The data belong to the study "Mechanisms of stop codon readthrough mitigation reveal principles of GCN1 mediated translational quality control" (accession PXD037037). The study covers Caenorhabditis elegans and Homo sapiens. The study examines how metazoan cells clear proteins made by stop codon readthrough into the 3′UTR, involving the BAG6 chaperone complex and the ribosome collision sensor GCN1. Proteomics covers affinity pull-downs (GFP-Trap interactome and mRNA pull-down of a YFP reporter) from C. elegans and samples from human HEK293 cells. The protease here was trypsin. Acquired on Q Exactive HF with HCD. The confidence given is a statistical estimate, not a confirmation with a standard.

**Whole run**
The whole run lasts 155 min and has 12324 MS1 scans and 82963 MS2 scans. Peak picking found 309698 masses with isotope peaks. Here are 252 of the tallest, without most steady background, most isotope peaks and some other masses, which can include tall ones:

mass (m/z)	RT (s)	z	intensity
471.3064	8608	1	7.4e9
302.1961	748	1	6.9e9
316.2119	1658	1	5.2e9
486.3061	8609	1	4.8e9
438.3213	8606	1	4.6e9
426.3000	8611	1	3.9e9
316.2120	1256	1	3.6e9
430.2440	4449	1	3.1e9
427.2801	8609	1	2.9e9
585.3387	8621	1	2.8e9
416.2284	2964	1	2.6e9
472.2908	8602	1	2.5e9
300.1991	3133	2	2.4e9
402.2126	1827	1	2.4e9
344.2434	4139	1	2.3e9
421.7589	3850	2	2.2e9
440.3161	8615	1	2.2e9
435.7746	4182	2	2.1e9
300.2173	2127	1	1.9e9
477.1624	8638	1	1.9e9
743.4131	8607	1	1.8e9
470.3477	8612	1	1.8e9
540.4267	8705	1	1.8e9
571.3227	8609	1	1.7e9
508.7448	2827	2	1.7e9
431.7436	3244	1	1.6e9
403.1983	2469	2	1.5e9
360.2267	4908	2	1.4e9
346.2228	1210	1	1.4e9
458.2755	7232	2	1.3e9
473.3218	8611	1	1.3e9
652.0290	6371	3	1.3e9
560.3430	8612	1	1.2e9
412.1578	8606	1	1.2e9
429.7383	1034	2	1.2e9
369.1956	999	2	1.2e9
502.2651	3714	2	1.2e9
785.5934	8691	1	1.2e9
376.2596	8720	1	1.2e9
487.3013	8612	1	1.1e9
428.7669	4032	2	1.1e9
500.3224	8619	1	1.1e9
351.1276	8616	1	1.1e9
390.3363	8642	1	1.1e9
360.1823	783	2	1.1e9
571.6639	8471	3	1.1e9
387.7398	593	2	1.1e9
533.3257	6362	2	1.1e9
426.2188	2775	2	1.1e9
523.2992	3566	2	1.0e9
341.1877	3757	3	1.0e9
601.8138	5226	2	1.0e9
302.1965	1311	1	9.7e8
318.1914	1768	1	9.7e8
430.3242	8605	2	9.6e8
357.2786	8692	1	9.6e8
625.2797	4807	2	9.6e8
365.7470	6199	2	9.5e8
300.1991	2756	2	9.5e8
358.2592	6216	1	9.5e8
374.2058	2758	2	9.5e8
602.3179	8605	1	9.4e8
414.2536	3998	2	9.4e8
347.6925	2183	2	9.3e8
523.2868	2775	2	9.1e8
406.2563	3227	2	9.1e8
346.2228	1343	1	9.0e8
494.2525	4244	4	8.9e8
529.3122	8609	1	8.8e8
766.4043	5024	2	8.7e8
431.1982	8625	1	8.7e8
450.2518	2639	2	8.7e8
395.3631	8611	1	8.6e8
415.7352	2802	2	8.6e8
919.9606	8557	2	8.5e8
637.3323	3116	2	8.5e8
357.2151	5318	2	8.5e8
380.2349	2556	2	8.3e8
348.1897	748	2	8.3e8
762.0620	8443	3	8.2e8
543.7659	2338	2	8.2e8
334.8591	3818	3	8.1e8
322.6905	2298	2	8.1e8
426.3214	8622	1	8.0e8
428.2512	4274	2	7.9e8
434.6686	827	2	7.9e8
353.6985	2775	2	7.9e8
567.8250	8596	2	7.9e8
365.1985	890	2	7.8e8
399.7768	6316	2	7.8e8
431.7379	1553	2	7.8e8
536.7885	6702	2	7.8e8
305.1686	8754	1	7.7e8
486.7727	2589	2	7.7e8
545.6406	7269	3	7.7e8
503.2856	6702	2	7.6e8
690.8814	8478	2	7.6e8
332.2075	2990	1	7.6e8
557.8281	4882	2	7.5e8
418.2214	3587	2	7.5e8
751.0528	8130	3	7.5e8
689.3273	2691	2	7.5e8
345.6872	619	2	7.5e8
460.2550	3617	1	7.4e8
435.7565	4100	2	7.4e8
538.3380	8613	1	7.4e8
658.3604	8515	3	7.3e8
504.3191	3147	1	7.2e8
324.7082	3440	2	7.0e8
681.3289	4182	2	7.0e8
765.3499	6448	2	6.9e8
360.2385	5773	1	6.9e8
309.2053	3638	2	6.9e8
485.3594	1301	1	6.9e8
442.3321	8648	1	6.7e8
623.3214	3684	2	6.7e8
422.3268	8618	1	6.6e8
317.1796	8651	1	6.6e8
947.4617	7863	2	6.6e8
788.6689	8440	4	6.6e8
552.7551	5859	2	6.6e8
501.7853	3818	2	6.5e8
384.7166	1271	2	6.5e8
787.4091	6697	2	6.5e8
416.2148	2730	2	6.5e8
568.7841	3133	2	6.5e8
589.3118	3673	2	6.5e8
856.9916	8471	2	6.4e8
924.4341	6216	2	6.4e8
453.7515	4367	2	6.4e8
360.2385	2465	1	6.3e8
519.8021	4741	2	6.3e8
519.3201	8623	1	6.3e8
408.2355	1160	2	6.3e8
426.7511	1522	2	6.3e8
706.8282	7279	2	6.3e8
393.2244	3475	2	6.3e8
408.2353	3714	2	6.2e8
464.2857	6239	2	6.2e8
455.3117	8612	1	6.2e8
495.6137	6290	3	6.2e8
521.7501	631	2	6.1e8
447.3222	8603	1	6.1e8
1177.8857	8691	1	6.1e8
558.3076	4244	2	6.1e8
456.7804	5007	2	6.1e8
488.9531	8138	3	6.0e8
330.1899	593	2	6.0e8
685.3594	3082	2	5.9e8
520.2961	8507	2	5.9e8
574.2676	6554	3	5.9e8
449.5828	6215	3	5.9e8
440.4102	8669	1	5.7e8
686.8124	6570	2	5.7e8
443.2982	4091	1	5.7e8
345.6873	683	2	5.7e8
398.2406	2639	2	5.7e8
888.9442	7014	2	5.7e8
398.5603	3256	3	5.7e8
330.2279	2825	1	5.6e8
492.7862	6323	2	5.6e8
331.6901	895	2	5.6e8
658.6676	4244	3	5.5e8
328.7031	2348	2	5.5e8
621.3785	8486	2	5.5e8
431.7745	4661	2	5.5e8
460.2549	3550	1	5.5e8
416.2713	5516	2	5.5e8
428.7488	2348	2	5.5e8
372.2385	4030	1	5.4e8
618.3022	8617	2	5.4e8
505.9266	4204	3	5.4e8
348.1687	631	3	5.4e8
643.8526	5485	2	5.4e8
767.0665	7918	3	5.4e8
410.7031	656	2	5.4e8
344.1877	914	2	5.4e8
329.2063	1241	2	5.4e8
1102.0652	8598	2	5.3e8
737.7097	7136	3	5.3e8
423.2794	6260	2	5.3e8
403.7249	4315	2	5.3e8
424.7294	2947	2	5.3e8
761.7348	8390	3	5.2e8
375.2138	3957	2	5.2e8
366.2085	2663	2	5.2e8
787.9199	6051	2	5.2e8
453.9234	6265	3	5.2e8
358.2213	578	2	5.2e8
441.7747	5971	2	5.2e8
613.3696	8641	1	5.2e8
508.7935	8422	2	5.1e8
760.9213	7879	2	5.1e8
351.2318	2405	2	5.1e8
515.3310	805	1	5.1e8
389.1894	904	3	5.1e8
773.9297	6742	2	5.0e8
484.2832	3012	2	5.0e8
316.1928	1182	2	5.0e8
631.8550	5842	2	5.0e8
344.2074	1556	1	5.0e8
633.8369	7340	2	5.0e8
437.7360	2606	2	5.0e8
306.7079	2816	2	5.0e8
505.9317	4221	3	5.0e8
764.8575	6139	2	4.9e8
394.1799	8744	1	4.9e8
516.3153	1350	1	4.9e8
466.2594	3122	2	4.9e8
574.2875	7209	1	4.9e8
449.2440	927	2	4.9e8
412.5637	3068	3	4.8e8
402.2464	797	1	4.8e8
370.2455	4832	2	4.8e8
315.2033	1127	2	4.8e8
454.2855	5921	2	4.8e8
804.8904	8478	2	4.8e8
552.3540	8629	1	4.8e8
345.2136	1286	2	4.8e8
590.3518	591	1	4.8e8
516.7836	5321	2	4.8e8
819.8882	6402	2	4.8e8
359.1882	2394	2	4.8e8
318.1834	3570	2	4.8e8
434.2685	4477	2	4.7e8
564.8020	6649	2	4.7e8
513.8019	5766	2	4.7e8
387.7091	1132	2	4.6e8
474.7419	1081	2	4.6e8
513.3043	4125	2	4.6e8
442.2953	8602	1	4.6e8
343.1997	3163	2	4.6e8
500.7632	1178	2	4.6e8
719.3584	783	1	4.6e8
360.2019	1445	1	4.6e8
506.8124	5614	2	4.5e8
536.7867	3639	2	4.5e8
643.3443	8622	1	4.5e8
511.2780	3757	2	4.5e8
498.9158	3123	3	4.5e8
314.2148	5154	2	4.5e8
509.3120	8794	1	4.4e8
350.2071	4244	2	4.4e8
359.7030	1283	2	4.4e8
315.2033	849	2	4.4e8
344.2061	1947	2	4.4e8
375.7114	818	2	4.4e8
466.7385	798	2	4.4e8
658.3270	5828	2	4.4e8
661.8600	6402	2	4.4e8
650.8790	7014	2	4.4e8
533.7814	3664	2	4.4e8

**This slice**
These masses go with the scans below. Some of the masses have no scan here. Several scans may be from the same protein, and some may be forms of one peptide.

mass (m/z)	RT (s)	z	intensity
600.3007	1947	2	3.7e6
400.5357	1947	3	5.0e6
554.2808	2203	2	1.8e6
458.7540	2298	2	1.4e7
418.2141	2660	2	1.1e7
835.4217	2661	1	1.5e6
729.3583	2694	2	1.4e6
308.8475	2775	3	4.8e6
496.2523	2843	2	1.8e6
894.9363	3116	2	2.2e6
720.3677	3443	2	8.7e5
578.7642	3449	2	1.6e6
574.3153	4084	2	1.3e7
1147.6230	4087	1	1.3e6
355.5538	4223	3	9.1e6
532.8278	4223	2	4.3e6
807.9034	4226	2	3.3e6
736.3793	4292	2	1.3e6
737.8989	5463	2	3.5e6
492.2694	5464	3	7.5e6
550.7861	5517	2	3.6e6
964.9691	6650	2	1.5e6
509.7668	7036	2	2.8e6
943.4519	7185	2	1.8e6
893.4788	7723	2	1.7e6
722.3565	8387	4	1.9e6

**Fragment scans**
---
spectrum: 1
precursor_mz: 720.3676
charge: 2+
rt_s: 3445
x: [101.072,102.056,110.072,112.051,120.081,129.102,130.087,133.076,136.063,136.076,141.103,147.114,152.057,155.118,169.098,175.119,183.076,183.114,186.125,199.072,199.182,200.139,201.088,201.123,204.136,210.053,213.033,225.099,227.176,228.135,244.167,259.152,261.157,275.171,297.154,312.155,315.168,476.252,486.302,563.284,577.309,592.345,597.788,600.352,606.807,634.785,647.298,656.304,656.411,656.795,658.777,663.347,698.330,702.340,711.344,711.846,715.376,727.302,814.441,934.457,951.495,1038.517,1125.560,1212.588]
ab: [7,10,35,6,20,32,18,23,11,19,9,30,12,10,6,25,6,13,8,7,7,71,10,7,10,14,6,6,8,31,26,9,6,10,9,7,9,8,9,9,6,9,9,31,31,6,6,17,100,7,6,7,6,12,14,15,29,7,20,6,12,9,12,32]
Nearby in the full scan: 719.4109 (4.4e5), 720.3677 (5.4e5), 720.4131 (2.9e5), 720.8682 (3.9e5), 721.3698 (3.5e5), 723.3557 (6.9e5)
Peptide: NISSSHVDNPLTR
Match probability: 0.99
Source protein: Suppressor of Ty 6 homolog (emb-5, P34703)
Fragment annotation: immonium H = 110.072, y1 = 175.119, IS-H2O internal = 183.114, a2 = 200.139, IS internal = 201.123, SH internal = 225.099, b2 = 228.135, b3-H2O = 297.154, b3 = 315.168, y8++ = 476.252, y4 = 486.302, y10++ = 563.284, y11-H2O++ = 597.788, y5 = 600.352, y11++ = 606.807, y12++ = 663.347, parent-NH3++ = 711.846, y6 = 715.376, y7 = 814.441, y8-NH3 = 934.457, y8 = 951.495, y9 = 1038.517, y10 = 1125.560, y11 = 1212.588

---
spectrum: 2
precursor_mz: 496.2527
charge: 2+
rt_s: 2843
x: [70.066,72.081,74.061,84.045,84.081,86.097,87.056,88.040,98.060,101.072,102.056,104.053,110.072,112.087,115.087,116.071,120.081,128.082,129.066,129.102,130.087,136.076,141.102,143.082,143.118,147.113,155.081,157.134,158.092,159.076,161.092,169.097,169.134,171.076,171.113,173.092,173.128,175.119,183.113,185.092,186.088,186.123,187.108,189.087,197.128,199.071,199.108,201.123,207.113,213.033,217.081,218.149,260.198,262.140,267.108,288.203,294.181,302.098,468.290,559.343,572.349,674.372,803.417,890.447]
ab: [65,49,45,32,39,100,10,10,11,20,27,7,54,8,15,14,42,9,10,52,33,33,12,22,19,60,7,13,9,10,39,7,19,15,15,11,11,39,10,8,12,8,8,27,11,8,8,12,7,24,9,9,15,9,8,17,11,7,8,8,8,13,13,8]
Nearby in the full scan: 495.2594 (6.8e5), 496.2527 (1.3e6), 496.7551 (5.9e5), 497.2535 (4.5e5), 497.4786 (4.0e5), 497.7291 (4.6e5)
Peptide: TSEDDALLK
Match probability: 0.99
Source protein: Probable 3',5'-cyclic phosphodiesterase pde-2 (pde-2, P30645)
Fragment annotation: a1 = 74.061, immonium E-H2O = 84.045, immonium K-NH3 = 84.081, immonium L/I = 86.097, immonium D = 88.040, immonium E = 102.056, y1-H2O = 129.102, y1-NH3 = 130.087, y1 = 147.113, a2 = 161.092, b2-H2O = 171.076, b2 = 189.087, y2 = 260.198, DDA internal = 302.098, y5 = 559.343, y6 = 674.372, y7 = 803.417, y8 = 890.447

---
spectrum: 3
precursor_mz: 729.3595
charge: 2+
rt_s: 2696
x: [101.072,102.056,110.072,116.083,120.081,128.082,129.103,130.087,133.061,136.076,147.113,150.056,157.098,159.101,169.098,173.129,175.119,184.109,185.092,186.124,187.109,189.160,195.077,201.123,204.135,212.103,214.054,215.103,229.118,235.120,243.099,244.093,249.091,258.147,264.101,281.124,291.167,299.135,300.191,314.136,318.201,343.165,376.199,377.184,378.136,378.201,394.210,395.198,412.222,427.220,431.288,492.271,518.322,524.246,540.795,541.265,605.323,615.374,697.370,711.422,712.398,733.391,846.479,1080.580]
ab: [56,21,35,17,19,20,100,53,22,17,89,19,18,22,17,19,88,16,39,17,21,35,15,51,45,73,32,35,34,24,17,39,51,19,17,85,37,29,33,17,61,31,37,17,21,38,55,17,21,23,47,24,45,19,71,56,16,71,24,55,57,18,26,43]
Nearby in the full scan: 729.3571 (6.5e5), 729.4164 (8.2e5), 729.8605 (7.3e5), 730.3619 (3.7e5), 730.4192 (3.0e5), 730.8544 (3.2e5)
Peptide: TM[Oxidation]EPHLQNLSSGK
Match probability: 0.99
Source protein: Protein CLASP-2 (cls-2, P32744)
Fragment annotation: immonium Q = 101.072, immonium E = 102.056, immonium H = 110.072, y1-H2O = 129.103, y1-NH3 = 130.087, y1 = 147.113, b2-CH4SO = 185.092, y2-H2O = 186.124, y2-NH3 = 187.109, y2 = 204.135, b2 = 249.091, y3 = 291.167, b3-CH4SO = 314.136, b3 = 378.136, y4 = 378.201, y9++ = 492.271, y10++ = 540.795, y6 = 605.323, y7 = 733.391, y8 = 846.479, y10 = 1080.580

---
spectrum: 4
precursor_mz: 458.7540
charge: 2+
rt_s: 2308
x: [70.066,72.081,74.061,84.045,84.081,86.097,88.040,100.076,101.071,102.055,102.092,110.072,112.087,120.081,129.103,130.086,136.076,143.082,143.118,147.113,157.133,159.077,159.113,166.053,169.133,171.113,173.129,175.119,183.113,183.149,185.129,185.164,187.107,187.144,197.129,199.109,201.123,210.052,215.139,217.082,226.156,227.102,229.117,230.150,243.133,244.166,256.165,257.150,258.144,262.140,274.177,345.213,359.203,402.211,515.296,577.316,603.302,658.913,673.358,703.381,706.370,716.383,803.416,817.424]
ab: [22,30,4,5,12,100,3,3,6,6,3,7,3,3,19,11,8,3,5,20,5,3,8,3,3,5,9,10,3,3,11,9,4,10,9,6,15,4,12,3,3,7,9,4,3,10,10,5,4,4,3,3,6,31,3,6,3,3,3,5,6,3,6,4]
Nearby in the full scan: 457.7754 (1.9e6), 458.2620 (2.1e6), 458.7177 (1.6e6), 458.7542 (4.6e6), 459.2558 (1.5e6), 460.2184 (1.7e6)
Peptide: VTIEETPK
Match probability: 0.99
Source protein: Putative 6-pyruvoyl tetrahydrobiopterin synthase (ptps-1, O02058)
Fragment annotation: immonium P = 70.066, immonium V = 72.081, immonium T = 74.061, immonium E-H2O = 84.045, immonium K-NH3 = 84.081, immonium L/I = 86.097, immonium E = 102.055, y1-H2O = 129.103, y1-NH3 = 130.086, y1 = 147.113, TP-CO internal = 171.113, a2 = 173.129, b2-H2O = 183.113, TI-CO internal = 187.144, TI-H2O internal = 197.129, TP internal = 199.109, b2 = 201.123, TI internal = 215.139, y2-H2O = 226.156, y4-NH3++ = 229.117, IE internal = 243.133, y2 = 244.166, y3 = 345.213, y5 = 603.302, y6 = 716.383, y7 = 817.424

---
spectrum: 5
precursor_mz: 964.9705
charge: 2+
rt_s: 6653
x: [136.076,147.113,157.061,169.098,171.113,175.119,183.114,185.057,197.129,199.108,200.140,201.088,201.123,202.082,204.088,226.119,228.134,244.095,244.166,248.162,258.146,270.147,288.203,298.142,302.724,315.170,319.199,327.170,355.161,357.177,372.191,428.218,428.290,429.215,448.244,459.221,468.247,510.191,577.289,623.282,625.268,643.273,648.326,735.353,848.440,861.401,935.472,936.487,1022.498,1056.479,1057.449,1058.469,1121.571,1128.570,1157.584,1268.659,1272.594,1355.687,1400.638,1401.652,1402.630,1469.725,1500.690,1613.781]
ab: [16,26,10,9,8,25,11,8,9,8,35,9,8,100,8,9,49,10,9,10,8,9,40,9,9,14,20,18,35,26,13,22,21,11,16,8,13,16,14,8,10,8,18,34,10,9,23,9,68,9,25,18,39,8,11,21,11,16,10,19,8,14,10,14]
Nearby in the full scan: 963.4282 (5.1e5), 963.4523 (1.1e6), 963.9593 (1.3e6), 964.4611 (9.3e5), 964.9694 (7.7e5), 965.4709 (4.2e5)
Peptide: SNLGSNSFVSSLSAEEATK with an M+1 precursor
Match probability: 0.99
Source protein: Protein CLASP-2 (cls-2, P32744)
Fragment annotation: y1 = 147.113, LG internal = 171.113, SL-H2O internal = 183.114, b2-NH3 = 185.057, NL-CO internal = 200.140, AE internal = 201.088, SL internal = 201.123, b2 = 202.082, NL internal = 228.134, y2 = 248.162, LGS internal = 258.146, b3-NH3 = 298.142, b3 = 315.170, y3 = 319.199, b4-NH3 = 355.161, b4 = 372.191, y4 = 448.244, b5 = 459.221, y9++ = 468.247, y5 = 577.289, b7-NH3 = 643.273, y6 = 648.326, y7 = 735.353, y8 = 848.440, y9 = 935.472, y10 = 1022.498, y11 = 1121.571, y12 = 1268.659, y13 = 1355.687, y14 = 1469.725, y16 = 1613.781

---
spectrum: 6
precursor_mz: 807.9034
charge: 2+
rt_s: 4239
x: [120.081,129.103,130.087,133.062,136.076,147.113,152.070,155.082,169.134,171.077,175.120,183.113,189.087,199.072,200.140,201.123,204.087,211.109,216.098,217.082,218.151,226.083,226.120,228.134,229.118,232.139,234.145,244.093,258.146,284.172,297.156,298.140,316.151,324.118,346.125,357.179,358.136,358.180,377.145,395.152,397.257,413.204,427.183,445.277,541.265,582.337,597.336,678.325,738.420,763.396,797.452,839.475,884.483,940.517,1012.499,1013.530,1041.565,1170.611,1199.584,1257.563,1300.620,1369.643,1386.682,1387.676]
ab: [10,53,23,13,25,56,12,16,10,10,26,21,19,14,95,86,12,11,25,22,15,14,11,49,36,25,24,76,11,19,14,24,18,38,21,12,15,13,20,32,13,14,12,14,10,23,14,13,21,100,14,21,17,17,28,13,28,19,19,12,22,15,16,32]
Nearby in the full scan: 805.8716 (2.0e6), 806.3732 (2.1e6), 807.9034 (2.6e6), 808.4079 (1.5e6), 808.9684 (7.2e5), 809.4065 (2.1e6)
Peptide: NLSTGEESSLAELHK
Match probability: 0.99
Source protein: DNA polymerase (pola-1, C7IVS4)
Fragment annotation: y1-H2O = 129.103, y1-NH3 = 130.087, y1 = 147.113, a2 = 200.140, b2-NH3 = 211.109, b2 = 228.134, y2 = 284.172, b3-H2O = 297.156, b3-NH3 = 298.140, EES internal = 346.125, y3 = 397.257, y5 = 597.336, y7 = 797.452, y8 = 884.483, y9 = 1013.530, y11 = 1199.584, y13 = 1387.676

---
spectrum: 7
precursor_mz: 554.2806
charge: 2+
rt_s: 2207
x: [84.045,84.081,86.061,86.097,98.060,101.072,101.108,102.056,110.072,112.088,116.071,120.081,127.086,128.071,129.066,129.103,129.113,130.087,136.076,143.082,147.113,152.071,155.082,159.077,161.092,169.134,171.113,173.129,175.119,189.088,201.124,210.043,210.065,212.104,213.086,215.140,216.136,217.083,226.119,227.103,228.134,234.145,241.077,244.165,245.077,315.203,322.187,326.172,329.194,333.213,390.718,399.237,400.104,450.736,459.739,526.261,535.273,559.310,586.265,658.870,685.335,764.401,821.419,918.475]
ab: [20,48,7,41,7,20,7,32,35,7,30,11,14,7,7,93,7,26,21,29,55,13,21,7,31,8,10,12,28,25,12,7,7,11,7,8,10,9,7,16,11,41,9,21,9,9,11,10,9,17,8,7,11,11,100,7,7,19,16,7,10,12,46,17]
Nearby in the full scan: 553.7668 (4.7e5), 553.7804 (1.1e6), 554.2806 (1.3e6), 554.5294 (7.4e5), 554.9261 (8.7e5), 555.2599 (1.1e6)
Peptide: STPGGTC[Carbamidomethyl]IVSK with an M+1 precursor
Match probability: 0.99
Source protein: Protein CLASP-2 (cls-2, P32744)
Fragment annotation: immonium K-NH3 = 84.081, immonium L/I = 86.097, immonium K = 101.108, y1-H2O = 129.103, y1-NH3 = 130.087, y1 = 147.113, a2 = 161.092, b2 = 189.088, PGG internal = 212.104, y2-H2O = 216.136, y2 = 234.145, y3-H2O = 315.203, y3 = 333.213, y9-H2O++ = 450.736, y9++ = 459.739, PGGTC[Carbamidomethyl]I internal = 586.265, y7 = 764.401, y8 = 821.419, y9 = 918.475

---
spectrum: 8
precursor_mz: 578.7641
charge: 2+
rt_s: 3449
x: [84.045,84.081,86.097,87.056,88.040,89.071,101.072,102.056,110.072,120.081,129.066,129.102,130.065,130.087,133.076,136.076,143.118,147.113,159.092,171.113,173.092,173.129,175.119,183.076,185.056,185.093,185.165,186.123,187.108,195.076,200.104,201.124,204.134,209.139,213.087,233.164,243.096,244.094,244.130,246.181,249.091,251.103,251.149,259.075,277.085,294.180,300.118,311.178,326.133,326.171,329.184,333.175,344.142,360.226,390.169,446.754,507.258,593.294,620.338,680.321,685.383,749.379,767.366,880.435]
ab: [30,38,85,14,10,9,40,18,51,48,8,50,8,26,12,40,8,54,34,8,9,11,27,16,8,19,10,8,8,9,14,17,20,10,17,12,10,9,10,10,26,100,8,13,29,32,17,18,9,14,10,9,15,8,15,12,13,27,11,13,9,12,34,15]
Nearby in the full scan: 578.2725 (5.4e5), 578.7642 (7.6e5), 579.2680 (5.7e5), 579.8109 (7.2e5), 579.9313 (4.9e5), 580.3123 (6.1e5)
Peptide: M[Oxidation]EISSPSDFK
Match probability: 0.99
Source protein: Protein CLASP-2 (cls-2, P32744)
Fragment annotation: immonium E-H2O = 84.045, immonium K-NH3 = 84.081, immonium L/I = 86.097, immonium D = 88.040, immonium E = 102.056, immonium F = 120.081, y1-H2O = 129.102, y1-NH3 = 130.087, y1 = 147.113, b2-CH4SO = 213.087, a2 = 249.091, b2-H2O = 259.075, b2 = 277.085, y2 = 294.180, PSD internal = 300.118, b3-CH4SO = 326.171, b3 = 390.169, y5 = 593.294, y6 = 680.321, y7 = 767.366, y8 = 880.435

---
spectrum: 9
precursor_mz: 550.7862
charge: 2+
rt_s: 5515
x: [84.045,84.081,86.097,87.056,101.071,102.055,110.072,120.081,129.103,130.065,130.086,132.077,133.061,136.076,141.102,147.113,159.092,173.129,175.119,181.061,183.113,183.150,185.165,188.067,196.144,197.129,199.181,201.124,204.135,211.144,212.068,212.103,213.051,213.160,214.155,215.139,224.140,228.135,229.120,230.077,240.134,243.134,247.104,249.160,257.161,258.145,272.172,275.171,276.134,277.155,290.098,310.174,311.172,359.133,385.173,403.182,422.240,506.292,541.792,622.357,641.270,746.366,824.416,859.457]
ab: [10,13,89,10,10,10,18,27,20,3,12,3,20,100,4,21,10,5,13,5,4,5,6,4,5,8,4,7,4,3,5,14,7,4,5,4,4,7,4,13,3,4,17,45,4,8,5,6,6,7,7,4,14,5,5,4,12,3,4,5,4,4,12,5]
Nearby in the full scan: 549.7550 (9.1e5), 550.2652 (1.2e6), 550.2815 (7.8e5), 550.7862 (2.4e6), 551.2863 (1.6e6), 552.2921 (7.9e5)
Peptide: YLSDSIFQK
Match probability: 0.98
Source protein: Suppressor of Ty 6 homolog (emb-5, P34703)
Fragment annotation: immonium Q-NH3 = 84.045, immonium K-NH3 = 84.081, immonium L/I = 86.097, immonium Q = 101.071, immonium F = 120.081, y1-H2O = 129.103, y1-NH3 = 130.086, immonium Y = 136.076, y1 = 147.113, LS-CO internal = 173.129, LS-H2O internal = 183.113, LS internal = 201.124, a2 = 249.160, y2-H2O = 257.161, y2-NH3 = 258.145, y2 = 275.171, FQ internal = 276.134, b2 = 277.155, SDS internal = 290.098, LSDS internal = 403.182, y3 = 422.240, y5 = 622.357, y7 = 824.416

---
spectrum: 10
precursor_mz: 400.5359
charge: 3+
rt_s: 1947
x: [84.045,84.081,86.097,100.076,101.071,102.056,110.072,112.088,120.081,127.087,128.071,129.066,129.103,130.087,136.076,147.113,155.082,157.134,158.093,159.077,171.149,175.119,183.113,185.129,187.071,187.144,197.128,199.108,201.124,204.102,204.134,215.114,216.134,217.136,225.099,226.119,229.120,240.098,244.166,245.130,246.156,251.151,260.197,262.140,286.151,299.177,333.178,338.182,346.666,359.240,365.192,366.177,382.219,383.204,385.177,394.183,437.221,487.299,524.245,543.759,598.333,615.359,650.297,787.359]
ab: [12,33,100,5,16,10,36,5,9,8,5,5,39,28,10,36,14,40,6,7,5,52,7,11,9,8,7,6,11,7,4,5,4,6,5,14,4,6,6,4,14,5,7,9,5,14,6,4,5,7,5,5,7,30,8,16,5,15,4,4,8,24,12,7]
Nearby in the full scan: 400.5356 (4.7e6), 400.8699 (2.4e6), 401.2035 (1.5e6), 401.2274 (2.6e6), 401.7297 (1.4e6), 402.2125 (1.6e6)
Peptide: LDALHSTEADK
Match probability: 0.99
Source protein: Protein CLASP-2 (cls-2, P32744)
Fragment annotation: immonium E-H2O = 84.045, immonium K-NH3 = 84.081, immonium L/I = 86.097, immonium E = 102.056, immonium H = 110.072, y1-H2O = 129.103, y1-NH3 = 130.087, y1 = 147.113, a2 = 201.124, b2 = 229.120, y2 = 262.140, y3 = 333.178, LHS internal = 338.182, y7-H2O++ = 385.177, y7++ = 394.183, y10++ = 543.759, y6 = 650.297, y7 = 787.359

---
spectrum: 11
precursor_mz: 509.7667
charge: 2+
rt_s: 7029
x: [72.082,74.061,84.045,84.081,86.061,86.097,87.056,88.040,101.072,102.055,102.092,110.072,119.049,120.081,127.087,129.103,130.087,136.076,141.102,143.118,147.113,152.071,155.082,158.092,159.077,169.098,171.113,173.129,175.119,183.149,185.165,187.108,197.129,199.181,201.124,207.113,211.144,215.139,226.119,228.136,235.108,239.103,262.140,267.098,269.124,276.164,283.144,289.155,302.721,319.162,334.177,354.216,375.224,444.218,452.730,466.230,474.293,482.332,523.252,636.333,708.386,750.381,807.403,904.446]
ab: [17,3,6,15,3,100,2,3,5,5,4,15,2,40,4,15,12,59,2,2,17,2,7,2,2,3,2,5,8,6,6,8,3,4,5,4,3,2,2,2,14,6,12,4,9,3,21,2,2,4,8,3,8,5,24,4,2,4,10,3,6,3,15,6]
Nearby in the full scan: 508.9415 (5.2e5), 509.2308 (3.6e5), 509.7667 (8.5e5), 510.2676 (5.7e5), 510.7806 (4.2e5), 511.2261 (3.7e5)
Peptide: YFSFVIDK
Match probability: 0.99
Source protein: Gamma-tubulin interacting protein 2 (gip-2, G5EF84)
Fragment annotation: immonium V = 72.082, immonium K-NH3 = 84.081, immonium L/I = 86.097, immonium D = 88.040, immonium F = 120.081, y1-H2O = 129.103, y1-NH3 = 130.087, immonium Y = 136.076, y1 = 147.113, FS-CO internal = 207.113, FS internal = 235.108, y2 = 262.140, a2 = 283.144, SFV internal = 334.177, y3 = 375.224, y4 = 474.293, y6 = 708.386

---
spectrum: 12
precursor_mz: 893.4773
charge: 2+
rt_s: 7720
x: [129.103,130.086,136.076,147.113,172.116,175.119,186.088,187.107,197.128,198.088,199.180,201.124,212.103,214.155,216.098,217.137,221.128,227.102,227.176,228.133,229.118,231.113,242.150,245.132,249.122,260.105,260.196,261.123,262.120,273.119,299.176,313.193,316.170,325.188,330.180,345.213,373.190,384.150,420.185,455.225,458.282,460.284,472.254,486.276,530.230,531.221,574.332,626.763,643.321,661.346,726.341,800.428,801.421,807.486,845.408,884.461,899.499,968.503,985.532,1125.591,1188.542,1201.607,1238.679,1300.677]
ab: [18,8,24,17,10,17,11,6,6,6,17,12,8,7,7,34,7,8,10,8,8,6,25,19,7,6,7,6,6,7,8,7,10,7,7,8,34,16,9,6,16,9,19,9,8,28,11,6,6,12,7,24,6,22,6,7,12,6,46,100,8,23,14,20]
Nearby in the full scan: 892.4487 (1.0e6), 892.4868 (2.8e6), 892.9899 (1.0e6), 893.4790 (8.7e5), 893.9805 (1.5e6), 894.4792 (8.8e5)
Peptide: MLAGIVSEPNLSNAEIK
Match probability: 0.99
Source protein: Protein CLASP-2 (cls-2, P32744)
Fragment annotation: y1-H2O = 129.103, y1-NH3 = 130.086, y1 = 147.113, NA internal = 186.088, VS internal = 187.107, LS internal = 201.124, PN internal = 212.103, a2 = 217.137, EP internal = 227.102, NL internal = 228.133, LAG internal = 242.150, b2 = 245.132, y2 = 260.196, SNA internal = 273.119, b3 = 316.170, PNL internal = 325.188, b4 = 373.190, a5 = 458.282, b5 = 486.276, y6 = 661.346, b8 = 801.421, parent-H2O++ = 884.461, y9-NH3 = 968.503, y9 = 985.532, b11 = 1125.591, y11 = 1201.607, y12 = 1300.677

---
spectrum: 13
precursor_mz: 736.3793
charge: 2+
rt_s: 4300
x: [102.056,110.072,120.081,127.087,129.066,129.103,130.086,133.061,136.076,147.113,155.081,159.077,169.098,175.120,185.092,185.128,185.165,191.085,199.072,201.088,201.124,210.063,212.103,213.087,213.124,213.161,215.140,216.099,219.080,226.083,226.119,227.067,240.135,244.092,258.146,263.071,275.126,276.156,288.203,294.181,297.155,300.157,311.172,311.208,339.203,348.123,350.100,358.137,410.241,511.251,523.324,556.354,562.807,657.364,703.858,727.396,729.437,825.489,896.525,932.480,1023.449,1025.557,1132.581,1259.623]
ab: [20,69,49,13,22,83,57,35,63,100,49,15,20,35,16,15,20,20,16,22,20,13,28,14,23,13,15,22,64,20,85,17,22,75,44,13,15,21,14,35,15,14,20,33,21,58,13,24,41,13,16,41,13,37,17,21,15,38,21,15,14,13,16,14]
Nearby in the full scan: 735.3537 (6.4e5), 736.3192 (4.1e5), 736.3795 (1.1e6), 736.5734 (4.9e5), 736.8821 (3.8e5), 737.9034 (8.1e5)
Peptide: M[Oxidation]AEVEAPTAPAIQK
Match probability: 0.99
Source protein: DNA polymerase (pola-1, C7IVS4)
Fragment annotation: immonium E = 102.056, y1-H2O = 129.103, y1-NH3 = 130.086, y1 = 147.113, b2-CH4SO = 155.081, a2 = 191.085, b2 = 219.080, APA internal = 240.135, y2-NH3 = 258.146, AEV internal = 300.157, b3 = 348.123, PAIQ internal = 410.241, y5 = 556.354, y8 = 825.489, y9 = 896.525, y10 = 1025.557

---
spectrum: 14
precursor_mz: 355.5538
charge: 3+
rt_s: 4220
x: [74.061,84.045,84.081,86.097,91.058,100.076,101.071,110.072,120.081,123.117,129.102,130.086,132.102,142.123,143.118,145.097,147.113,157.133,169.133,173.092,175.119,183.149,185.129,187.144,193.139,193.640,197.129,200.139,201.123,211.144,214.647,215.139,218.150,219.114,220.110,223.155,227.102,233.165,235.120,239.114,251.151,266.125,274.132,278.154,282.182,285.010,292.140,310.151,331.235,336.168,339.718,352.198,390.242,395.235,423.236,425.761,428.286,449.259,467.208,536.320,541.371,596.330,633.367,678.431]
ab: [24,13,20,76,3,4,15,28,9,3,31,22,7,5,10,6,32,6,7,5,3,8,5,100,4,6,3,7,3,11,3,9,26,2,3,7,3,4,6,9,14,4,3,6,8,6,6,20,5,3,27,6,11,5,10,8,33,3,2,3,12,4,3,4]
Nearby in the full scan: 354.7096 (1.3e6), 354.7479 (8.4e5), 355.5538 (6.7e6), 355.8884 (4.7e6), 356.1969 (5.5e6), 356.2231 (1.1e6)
Peptide: TLATHLPLAK
Match probability: 0.99
Source protein: Protein CLASP-2 (cls-2, P32744)
Fragment annotation: y1++ = 74.061, immonium K-NH3 = 84.081, immonium L/I = 86.097, immonium H = 110.072, y1-H2O = 129.102, y1-NH3 = 130.086, AT-CO internal = 145.097, y1 = 147.113, LA-CO internal = 157.133, AT internal = 173.092, LP-CO internal = 183.149, LA internal = 185.129, a2 = 187.144, b2-H2O = 197.129, y2-H2O = 200.139, y2-NH3 = 201.123, LP internal = 211.144, y4++ = 214.647, b2 = 215.139, y2 = 218.150, HL-CO internal = 223.155, TH internal = 239.114, HL internal = 251.151, PLA internal = 282.182, ATH-H2O internal = 292.140, ATH internal = 310.151, y3 = 331.235, y6++ = 339.718, THL internal = 352.198, y7++ = 390.242, LATH internal = 423.236, y8++ = 425.761, y4 = 428.286, y5 = 541.371, y6 = 678.431

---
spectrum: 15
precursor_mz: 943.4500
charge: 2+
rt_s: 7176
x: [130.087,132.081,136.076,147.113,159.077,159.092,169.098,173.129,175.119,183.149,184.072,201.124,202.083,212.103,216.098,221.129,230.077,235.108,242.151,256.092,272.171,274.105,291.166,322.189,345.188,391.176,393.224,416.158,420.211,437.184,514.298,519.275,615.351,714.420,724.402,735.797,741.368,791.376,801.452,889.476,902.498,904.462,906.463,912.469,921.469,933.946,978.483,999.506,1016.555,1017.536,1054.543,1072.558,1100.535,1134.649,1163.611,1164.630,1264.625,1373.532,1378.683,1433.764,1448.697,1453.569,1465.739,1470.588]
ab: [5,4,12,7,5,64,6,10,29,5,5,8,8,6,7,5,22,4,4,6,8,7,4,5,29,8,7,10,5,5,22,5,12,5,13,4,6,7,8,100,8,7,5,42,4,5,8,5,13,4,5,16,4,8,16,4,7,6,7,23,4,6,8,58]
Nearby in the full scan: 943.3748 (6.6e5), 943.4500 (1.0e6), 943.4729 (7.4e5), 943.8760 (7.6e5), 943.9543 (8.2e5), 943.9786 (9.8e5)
Peptide: GDTFSNTFNTSVTPLER
Match probability: 0.99
Source protein: DNA polymerase (pola-1, C7IVS4)
Fragment annotation: y1 = 175.119, b3-H2O = 256.092, b3 = 274.105, y4 = 514.298, y5 = 615.351, y6 = 714.420, y7 = 801.452, y8 = 902.498, y9-NH3 = 999.506, y9 = 1016.555, y10 = 1163.611, y13-NH3 = 1448.697, y13 = 1465.739

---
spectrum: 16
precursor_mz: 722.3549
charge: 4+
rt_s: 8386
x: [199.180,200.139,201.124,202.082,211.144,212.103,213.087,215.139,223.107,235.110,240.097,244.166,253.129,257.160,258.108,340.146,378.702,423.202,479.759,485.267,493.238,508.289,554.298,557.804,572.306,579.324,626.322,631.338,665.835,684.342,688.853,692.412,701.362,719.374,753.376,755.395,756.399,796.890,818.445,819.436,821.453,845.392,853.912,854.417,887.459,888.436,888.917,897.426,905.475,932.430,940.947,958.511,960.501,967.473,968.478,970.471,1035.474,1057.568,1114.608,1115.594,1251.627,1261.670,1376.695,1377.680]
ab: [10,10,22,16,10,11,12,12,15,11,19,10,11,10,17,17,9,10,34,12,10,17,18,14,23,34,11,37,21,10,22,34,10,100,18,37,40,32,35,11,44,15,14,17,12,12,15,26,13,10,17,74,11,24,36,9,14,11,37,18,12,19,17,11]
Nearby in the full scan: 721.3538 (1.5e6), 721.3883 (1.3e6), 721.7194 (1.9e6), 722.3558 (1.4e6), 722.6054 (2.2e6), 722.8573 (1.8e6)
Peptide: KQEVSFVSTSSNSEDFGVHEIASFVR
Match probability: 0.99
Source protein: ADP-ribosylation factor-related protein 1 (CELE_R186.3, Q22013)
Fragment annotation: SN internal = 202.082, SF internal = 235.110, QE-H2O internal = 240.097, b2 = 257.160, QE internal = 258.108, GVHE internal = 423.202, y8++ = 479.759, b4 = 485.267, y4 = 508.289, b5-H2O = 554.298, y10++ = 557.804, b5 = 572.306, y5 = 579.324, y11++ = 631.338, y12++ = 688.853, y6 = 692.412, b6-H2O = 701.362, b6 = 719.374, y13++ = 753.376, y14++ = 796.890, b7 = 818.445, y7 = 821.453, y15-NH3++ = 845.392, y15++ = 853.912, y15++ 13C = 854.417, b8-H2O = 887.459, y16-NH3++ = 888.917, y16++ = 897.426, b8 = 905.475, y17-NH3++ = 932.430, y17++ = 940.947, y8 = 958.511, y10 = 1114.608, y11 = 1261.670, y12 = 1376.695

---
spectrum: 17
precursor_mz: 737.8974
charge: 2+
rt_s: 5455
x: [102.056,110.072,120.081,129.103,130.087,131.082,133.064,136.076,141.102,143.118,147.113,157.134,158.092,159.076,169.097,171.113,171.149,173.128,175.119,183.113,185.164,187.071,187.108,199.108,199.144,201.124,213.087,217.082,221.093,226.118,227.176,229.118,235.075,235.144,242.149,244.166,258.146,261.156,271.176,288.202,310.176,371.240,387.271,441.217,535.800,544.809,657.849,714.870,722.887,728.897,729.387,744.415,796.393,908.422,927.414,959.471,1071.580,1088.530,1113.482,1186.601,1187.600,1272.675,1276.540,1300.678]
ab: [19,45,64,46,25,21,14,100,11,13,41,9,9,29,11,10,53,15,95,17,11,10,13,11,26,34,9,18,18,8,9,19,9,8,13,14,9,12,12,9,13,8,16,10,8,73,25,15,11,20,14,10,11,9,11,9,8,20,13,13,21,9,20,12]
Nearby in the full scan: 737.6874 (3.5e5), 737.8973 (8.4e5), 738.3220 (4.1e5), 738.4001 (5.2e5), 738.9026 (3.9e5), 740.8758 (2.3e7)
Peptide: SALDTSRVEEVIR
Match probability: 0.99
Source protein: Protein CLASP-2 (cls-2, P32744)
Fragment annotation: immonium E = 102.056, a2 = 131.082, y1-NH3 = 158.092, b2 = 159.076, y1 = 175.119, a3 = 244.166, y2-NH3 = 271.176, y2 = 288.202, y3 = 387.271, y9-H2O++ = 535.800, y9++ = 544.809, parent-H2O++ = 728.897, parent-NH3++ = 729.387, y6 = 744.415, b9 = 959.471, y9-NH3 = 1071.580, b10 = 1088.530, y10-NH3 = 1186.601, b11 = 1187.600, a12 = 1272.675, b12 = 1300.678

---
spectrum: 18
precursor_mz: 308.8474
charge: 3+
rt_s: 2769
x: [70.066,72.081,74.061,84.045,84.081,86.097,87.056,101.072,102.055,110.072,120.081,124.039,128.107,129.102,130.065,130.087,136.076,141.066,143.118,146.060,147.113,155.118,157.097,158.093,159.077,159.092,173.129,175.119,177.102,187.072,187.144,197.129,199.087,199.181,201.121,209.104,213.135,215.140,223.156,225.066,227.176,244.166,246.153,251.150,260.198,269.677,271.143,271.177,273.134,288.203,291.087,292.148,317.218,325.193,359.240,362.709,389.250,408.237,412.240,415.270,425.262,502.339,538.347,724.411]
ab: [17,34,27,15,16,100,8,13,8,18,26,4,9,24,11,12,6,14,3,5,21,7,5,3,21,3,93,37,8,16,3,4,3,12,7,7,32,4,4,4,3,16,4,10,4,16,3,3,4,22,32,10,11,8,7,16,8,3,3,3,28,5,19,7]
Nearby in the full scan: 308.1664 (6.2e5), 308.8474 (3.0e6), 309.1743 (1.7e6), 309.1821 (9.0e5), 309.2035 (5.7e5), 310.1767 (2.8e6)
Peptide: SLGLEHLR
Match probability: 0.80
Competing matches: SLGELHLR [0.10]
The order of two neighbouring residues is in doubt.
Source protein: Poly [ADP-ribose] polymerase tankyrase-1 (TNKS, O95271, Homo sapiens), if the peptide is right
Fragment annotation (best match): immonium E-H2O = 84.045, immonium L/I = 86.097, immonium E = 102.055, immonium H = 110.072, y1-NH3 = 158.093, a2 = 173.129, y1 = 175.119, b2 = 201.121, y3++ = 213.135, HL-CO internal = 223.156, HL internal = 251.150, y2-NH3 = 271.177, y2 = 288.203, y5-H2O++ = 325.193, y6++ = 362.709, y3-NH3 = 408.237, y3 = 425.262, y6 = 724.411

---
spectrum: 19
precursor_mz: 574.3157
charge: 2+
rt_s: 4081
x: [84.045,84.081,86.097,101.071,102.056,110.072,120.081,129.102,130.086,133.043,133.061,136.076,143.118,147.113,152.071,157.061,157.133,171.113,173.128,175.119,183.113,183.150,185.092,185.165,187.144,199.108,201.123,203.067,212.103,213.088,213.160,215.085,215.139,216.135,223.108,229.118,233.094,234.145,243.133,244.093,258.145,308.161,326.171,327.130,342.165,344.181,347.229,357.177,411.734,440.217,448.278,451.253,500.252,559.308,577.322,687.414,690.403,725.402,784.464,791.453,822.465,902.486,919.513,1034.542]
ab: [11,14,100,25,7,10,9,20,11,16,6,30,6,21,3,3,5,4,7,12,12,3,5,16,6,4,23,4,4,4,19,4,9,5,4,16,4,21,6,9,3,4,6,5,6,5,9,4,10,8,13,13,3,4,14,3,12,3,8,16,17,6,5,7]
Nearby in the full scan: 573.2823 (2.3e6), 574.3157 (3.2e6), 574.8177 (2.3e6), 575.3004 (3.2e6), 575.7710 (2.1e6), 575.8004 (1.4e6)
Peptide: LDQTIETLSK
Match probability: 0.99
Source protein: Protein CLASP-2 (cls-2, P32744)
Fragment annotation: immonium E-H2O = 84.045, immonium K-NH3 = 84.081, immonium L/I = 86.097, immonium Q = 101.071, immonium E = 102.056, y1-H2O = 129.102, y1-NH3 = 130.086, y1 = 147.113, TI-CO internal = 187.144, a2 = 201.123, TI internal = 215.139, y2-H2O = 216.135, b2 = 229.118, y2 = 234.145, IE internal = 243.133, DQ internal = 244.093, TIE-H2O internal = 326.171, TIE internal = 344.181, y3 = 347.229, b3 = 357.177, b4-H2O = 440.217, y4 = 448.278, y8-H2O++ = 451.253, y5-H2O = 559.308, y5 = 577.322, y6 = 690.403, y7 = 791.453, y8-NH3 = 902.486, y8 = 919.513, y9 = 1034.542

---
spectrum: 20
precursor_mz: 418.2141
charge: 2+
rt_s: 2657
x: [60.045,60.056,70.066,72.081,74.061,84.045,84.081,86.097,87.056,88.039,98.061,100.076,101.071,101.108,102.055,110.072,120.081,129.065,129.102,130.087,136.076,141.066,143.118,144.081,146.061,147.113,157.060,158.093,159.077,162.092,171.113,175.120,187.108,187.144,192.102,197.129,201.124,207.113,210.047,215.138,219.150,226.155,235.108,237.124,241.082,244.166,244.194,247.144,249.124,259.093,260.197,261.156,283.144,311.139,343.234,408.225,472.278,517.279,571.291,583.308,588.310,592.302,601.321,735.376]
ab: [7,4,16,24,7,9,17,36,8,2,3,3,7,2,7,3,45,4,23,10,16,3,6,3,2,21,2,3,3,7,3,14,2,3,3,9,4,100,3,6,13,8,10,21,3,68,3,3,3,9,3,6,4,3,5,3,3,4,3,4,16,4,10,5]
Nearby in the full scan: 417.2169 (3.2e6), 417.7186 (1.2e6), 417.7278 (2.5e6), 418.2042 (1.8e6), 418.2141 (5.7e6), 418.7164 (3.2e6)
Peptide: SFEEVPK
Match probability: 0.99
Source protein: Protein CLASP-2 (cls-2, P32744)
Fragment annotation: a1 = 60.045, immonium P = 70.066, immonium V = 72.081, immonium E-H2O = 84.045, immonium K-NH3 = 84.081, immonium K = 101.108, immonium E = 102.055, immonium F = 120.081, y1-H2O = 129.102, y1-NH3 = 130.087, y1 = 147.113, VP internal = 197.129, a2 = 207.113, y2-H2O = 226.155, b2 = 235.108, EE-H2O internal = 241.082, y2 = 244.166, EE internal = 259.093, y3 = 343.234, y4 = 472.278, y5-H2O = 583.308, y5 = 601.321

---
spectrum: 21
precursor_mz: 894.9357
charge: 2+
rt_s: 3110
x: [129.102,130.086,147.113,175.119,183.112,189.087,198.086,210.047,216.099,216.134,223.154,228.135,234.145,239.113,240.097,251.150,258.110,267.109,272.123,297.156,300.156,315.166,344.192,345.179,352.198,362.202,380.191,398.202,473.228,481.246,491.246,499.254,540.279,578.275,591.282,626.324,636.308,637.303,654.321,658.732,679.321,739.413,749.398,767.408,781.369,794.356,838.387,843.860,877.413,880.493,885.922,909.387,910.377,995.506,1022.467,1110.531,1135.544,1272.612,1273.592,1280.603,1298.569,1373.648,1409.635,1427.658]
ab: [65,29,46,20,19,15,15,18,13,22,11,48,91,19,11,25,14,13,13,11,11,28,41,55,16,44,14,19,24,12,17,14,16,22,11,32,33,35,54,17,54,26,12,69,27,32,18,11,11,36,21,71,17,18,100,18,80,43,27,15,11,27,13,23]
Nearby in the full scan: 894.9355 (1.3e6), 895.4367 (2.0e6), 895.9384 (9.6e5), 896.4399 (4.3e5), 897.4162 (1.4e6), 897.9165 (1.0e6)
Peptide: LNSTTHLIDDTSEQSK
Match probability: 0.99
Source protein: Protein CLASP-2 (cls-2, P32744)
Fragment annotation: y1-H2O = 129.102, y1-NH3 = 130.086, y1 = 147.113, ST internal = 189.087, QS-H2O internal = 198.086, QS internal = 216.099, y2-H2O = 216.134, HL-CO internal = 223.154, b2 = 228.135, y2 = 234.145, TH internal = 239.113, EQ-H2O internal = 240.097, HL internal = 251.150, EQ internal = 258.110, b3-H2O = 297.156, b3 = 315.166, y3-H2O = 344.192, y3-NH3 = 345.179, THL internal = 352.198, y3 = 362.202, b4-H2O = 398.202, y4-H2O = 473.228, y4 = 491.246, b5-H2O = 499.254, y5 = 578.275, a6 = 626.324, b6-H2O = 636.308, b6-NH3 = 637.303, b6 = 654.321, y6 = 679.321, a7 = 739.413, b7-H2O = 749.398, b7 = 767.408, y14++ = 781.369, y7 = 794.356, y15++ = 838.387, b8 = 880.493, parent-H2O++ = 885.922, y8 = 909.387, b9 = 995.506, y9 = 1022.467, b10 = 1110.531, y10 = 1135.544, y11 = 1272.612, b12-H2O = 1280.603, y12 = 1373.648, b13-H2O = 1409.635, b13 = 1427.658

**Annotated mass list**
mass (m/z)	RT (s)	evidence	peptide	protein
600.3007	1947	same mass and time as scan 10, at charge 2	LDALHSTEADK	cls-2
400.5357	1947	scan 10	LDALHSTEADK	cls-2
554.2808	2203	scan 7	STPGGTC[Carbamidomethyl]IVSK with an M+1 precursor	cls-2
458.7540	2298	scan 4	VTIEETPK	ptps-1
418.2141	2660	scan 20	SFEEVPK	cls-2
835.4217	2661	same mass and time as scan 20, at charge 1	SFEEVPK	cls-2
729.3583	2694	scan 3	TM[Oxidation]EPHLQNLSSGK	cls-2
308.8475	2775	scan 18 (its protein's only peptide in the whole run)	SLGLEHLR (uncertain)	TNKS, if the peptide is right (rests on one peptide)
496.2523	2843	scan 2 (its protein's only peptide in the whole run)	TSEDDALLK	pde-2 (rests on one peptide)
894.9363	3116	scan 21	LNSTTHLIDDTSEQSK	cls-2
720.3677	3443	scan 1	NISSSHVDNPLTR	emb-5
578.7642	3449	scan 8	M[Oxidation]EISSPSDFK	cls-2
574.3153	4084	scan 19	LDQTIETLSK	cls-2
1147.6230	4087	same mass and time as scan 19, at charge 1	LDQTIETLSK	cls-2
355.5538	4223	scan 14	TLATHLPLAK	cls-2
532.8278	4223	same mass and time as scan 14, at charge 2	TLATHLPLAK	cls-2
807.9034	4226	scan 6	NLSTGEESSLAELHK	pola-1
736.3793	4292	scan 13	M[Oxidation]AEVEAPTAPAIQK	pola-1
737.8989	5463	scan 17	SALDTSRVEEVIR	cls-2
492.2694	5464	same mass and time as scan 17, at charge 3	SALDTSRVEEVIR	cls-2
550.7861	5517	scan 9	YLSDSIFQK	emb-5
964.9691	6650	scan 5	SNLGSNSFVSSLSAEEATK with an M+1 precursor	cls-2
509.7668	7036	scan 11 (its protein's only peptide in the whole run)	YFSFVIDK	gip-2 (rests on one peptide)
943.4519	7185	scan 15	GDTFSNTFNTSVTPLER	pola-1
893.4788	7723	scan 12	MLAGIVSEPNLSNAEIK	cls-2
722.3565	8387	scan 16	KQEVSFVSTSSNSEDFGVHEIASFVR	ADP-ribosylation factor-related protein 1 (Q22013)

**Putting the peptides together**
- Scans 1 and 9: 2 peptides of Suppressor of Ty 6 homolog (emb-5, P34703). These scans cover residues 657-665 and 1214-1226 of its 1521 residues.
- Scans 3, 5, 7, 8, 10, 12, 14, 17, 19, 20 and 21: 11 peptides of Protein CLASP-2 (cls-2, P32744). These scans cover residues 8-18, 24-40, 43-52, 234-244, 400-418, 457-469, 485-501, 774-789, 900-909 and 988-1000 of its 1020 residues.
- Scans 6, 13 and 15: 3 peptides of DNA polymerase (pola-1, C7IVS4). These scans cover residues 249-262, 379-393 and 451-467 of its 1456 residues.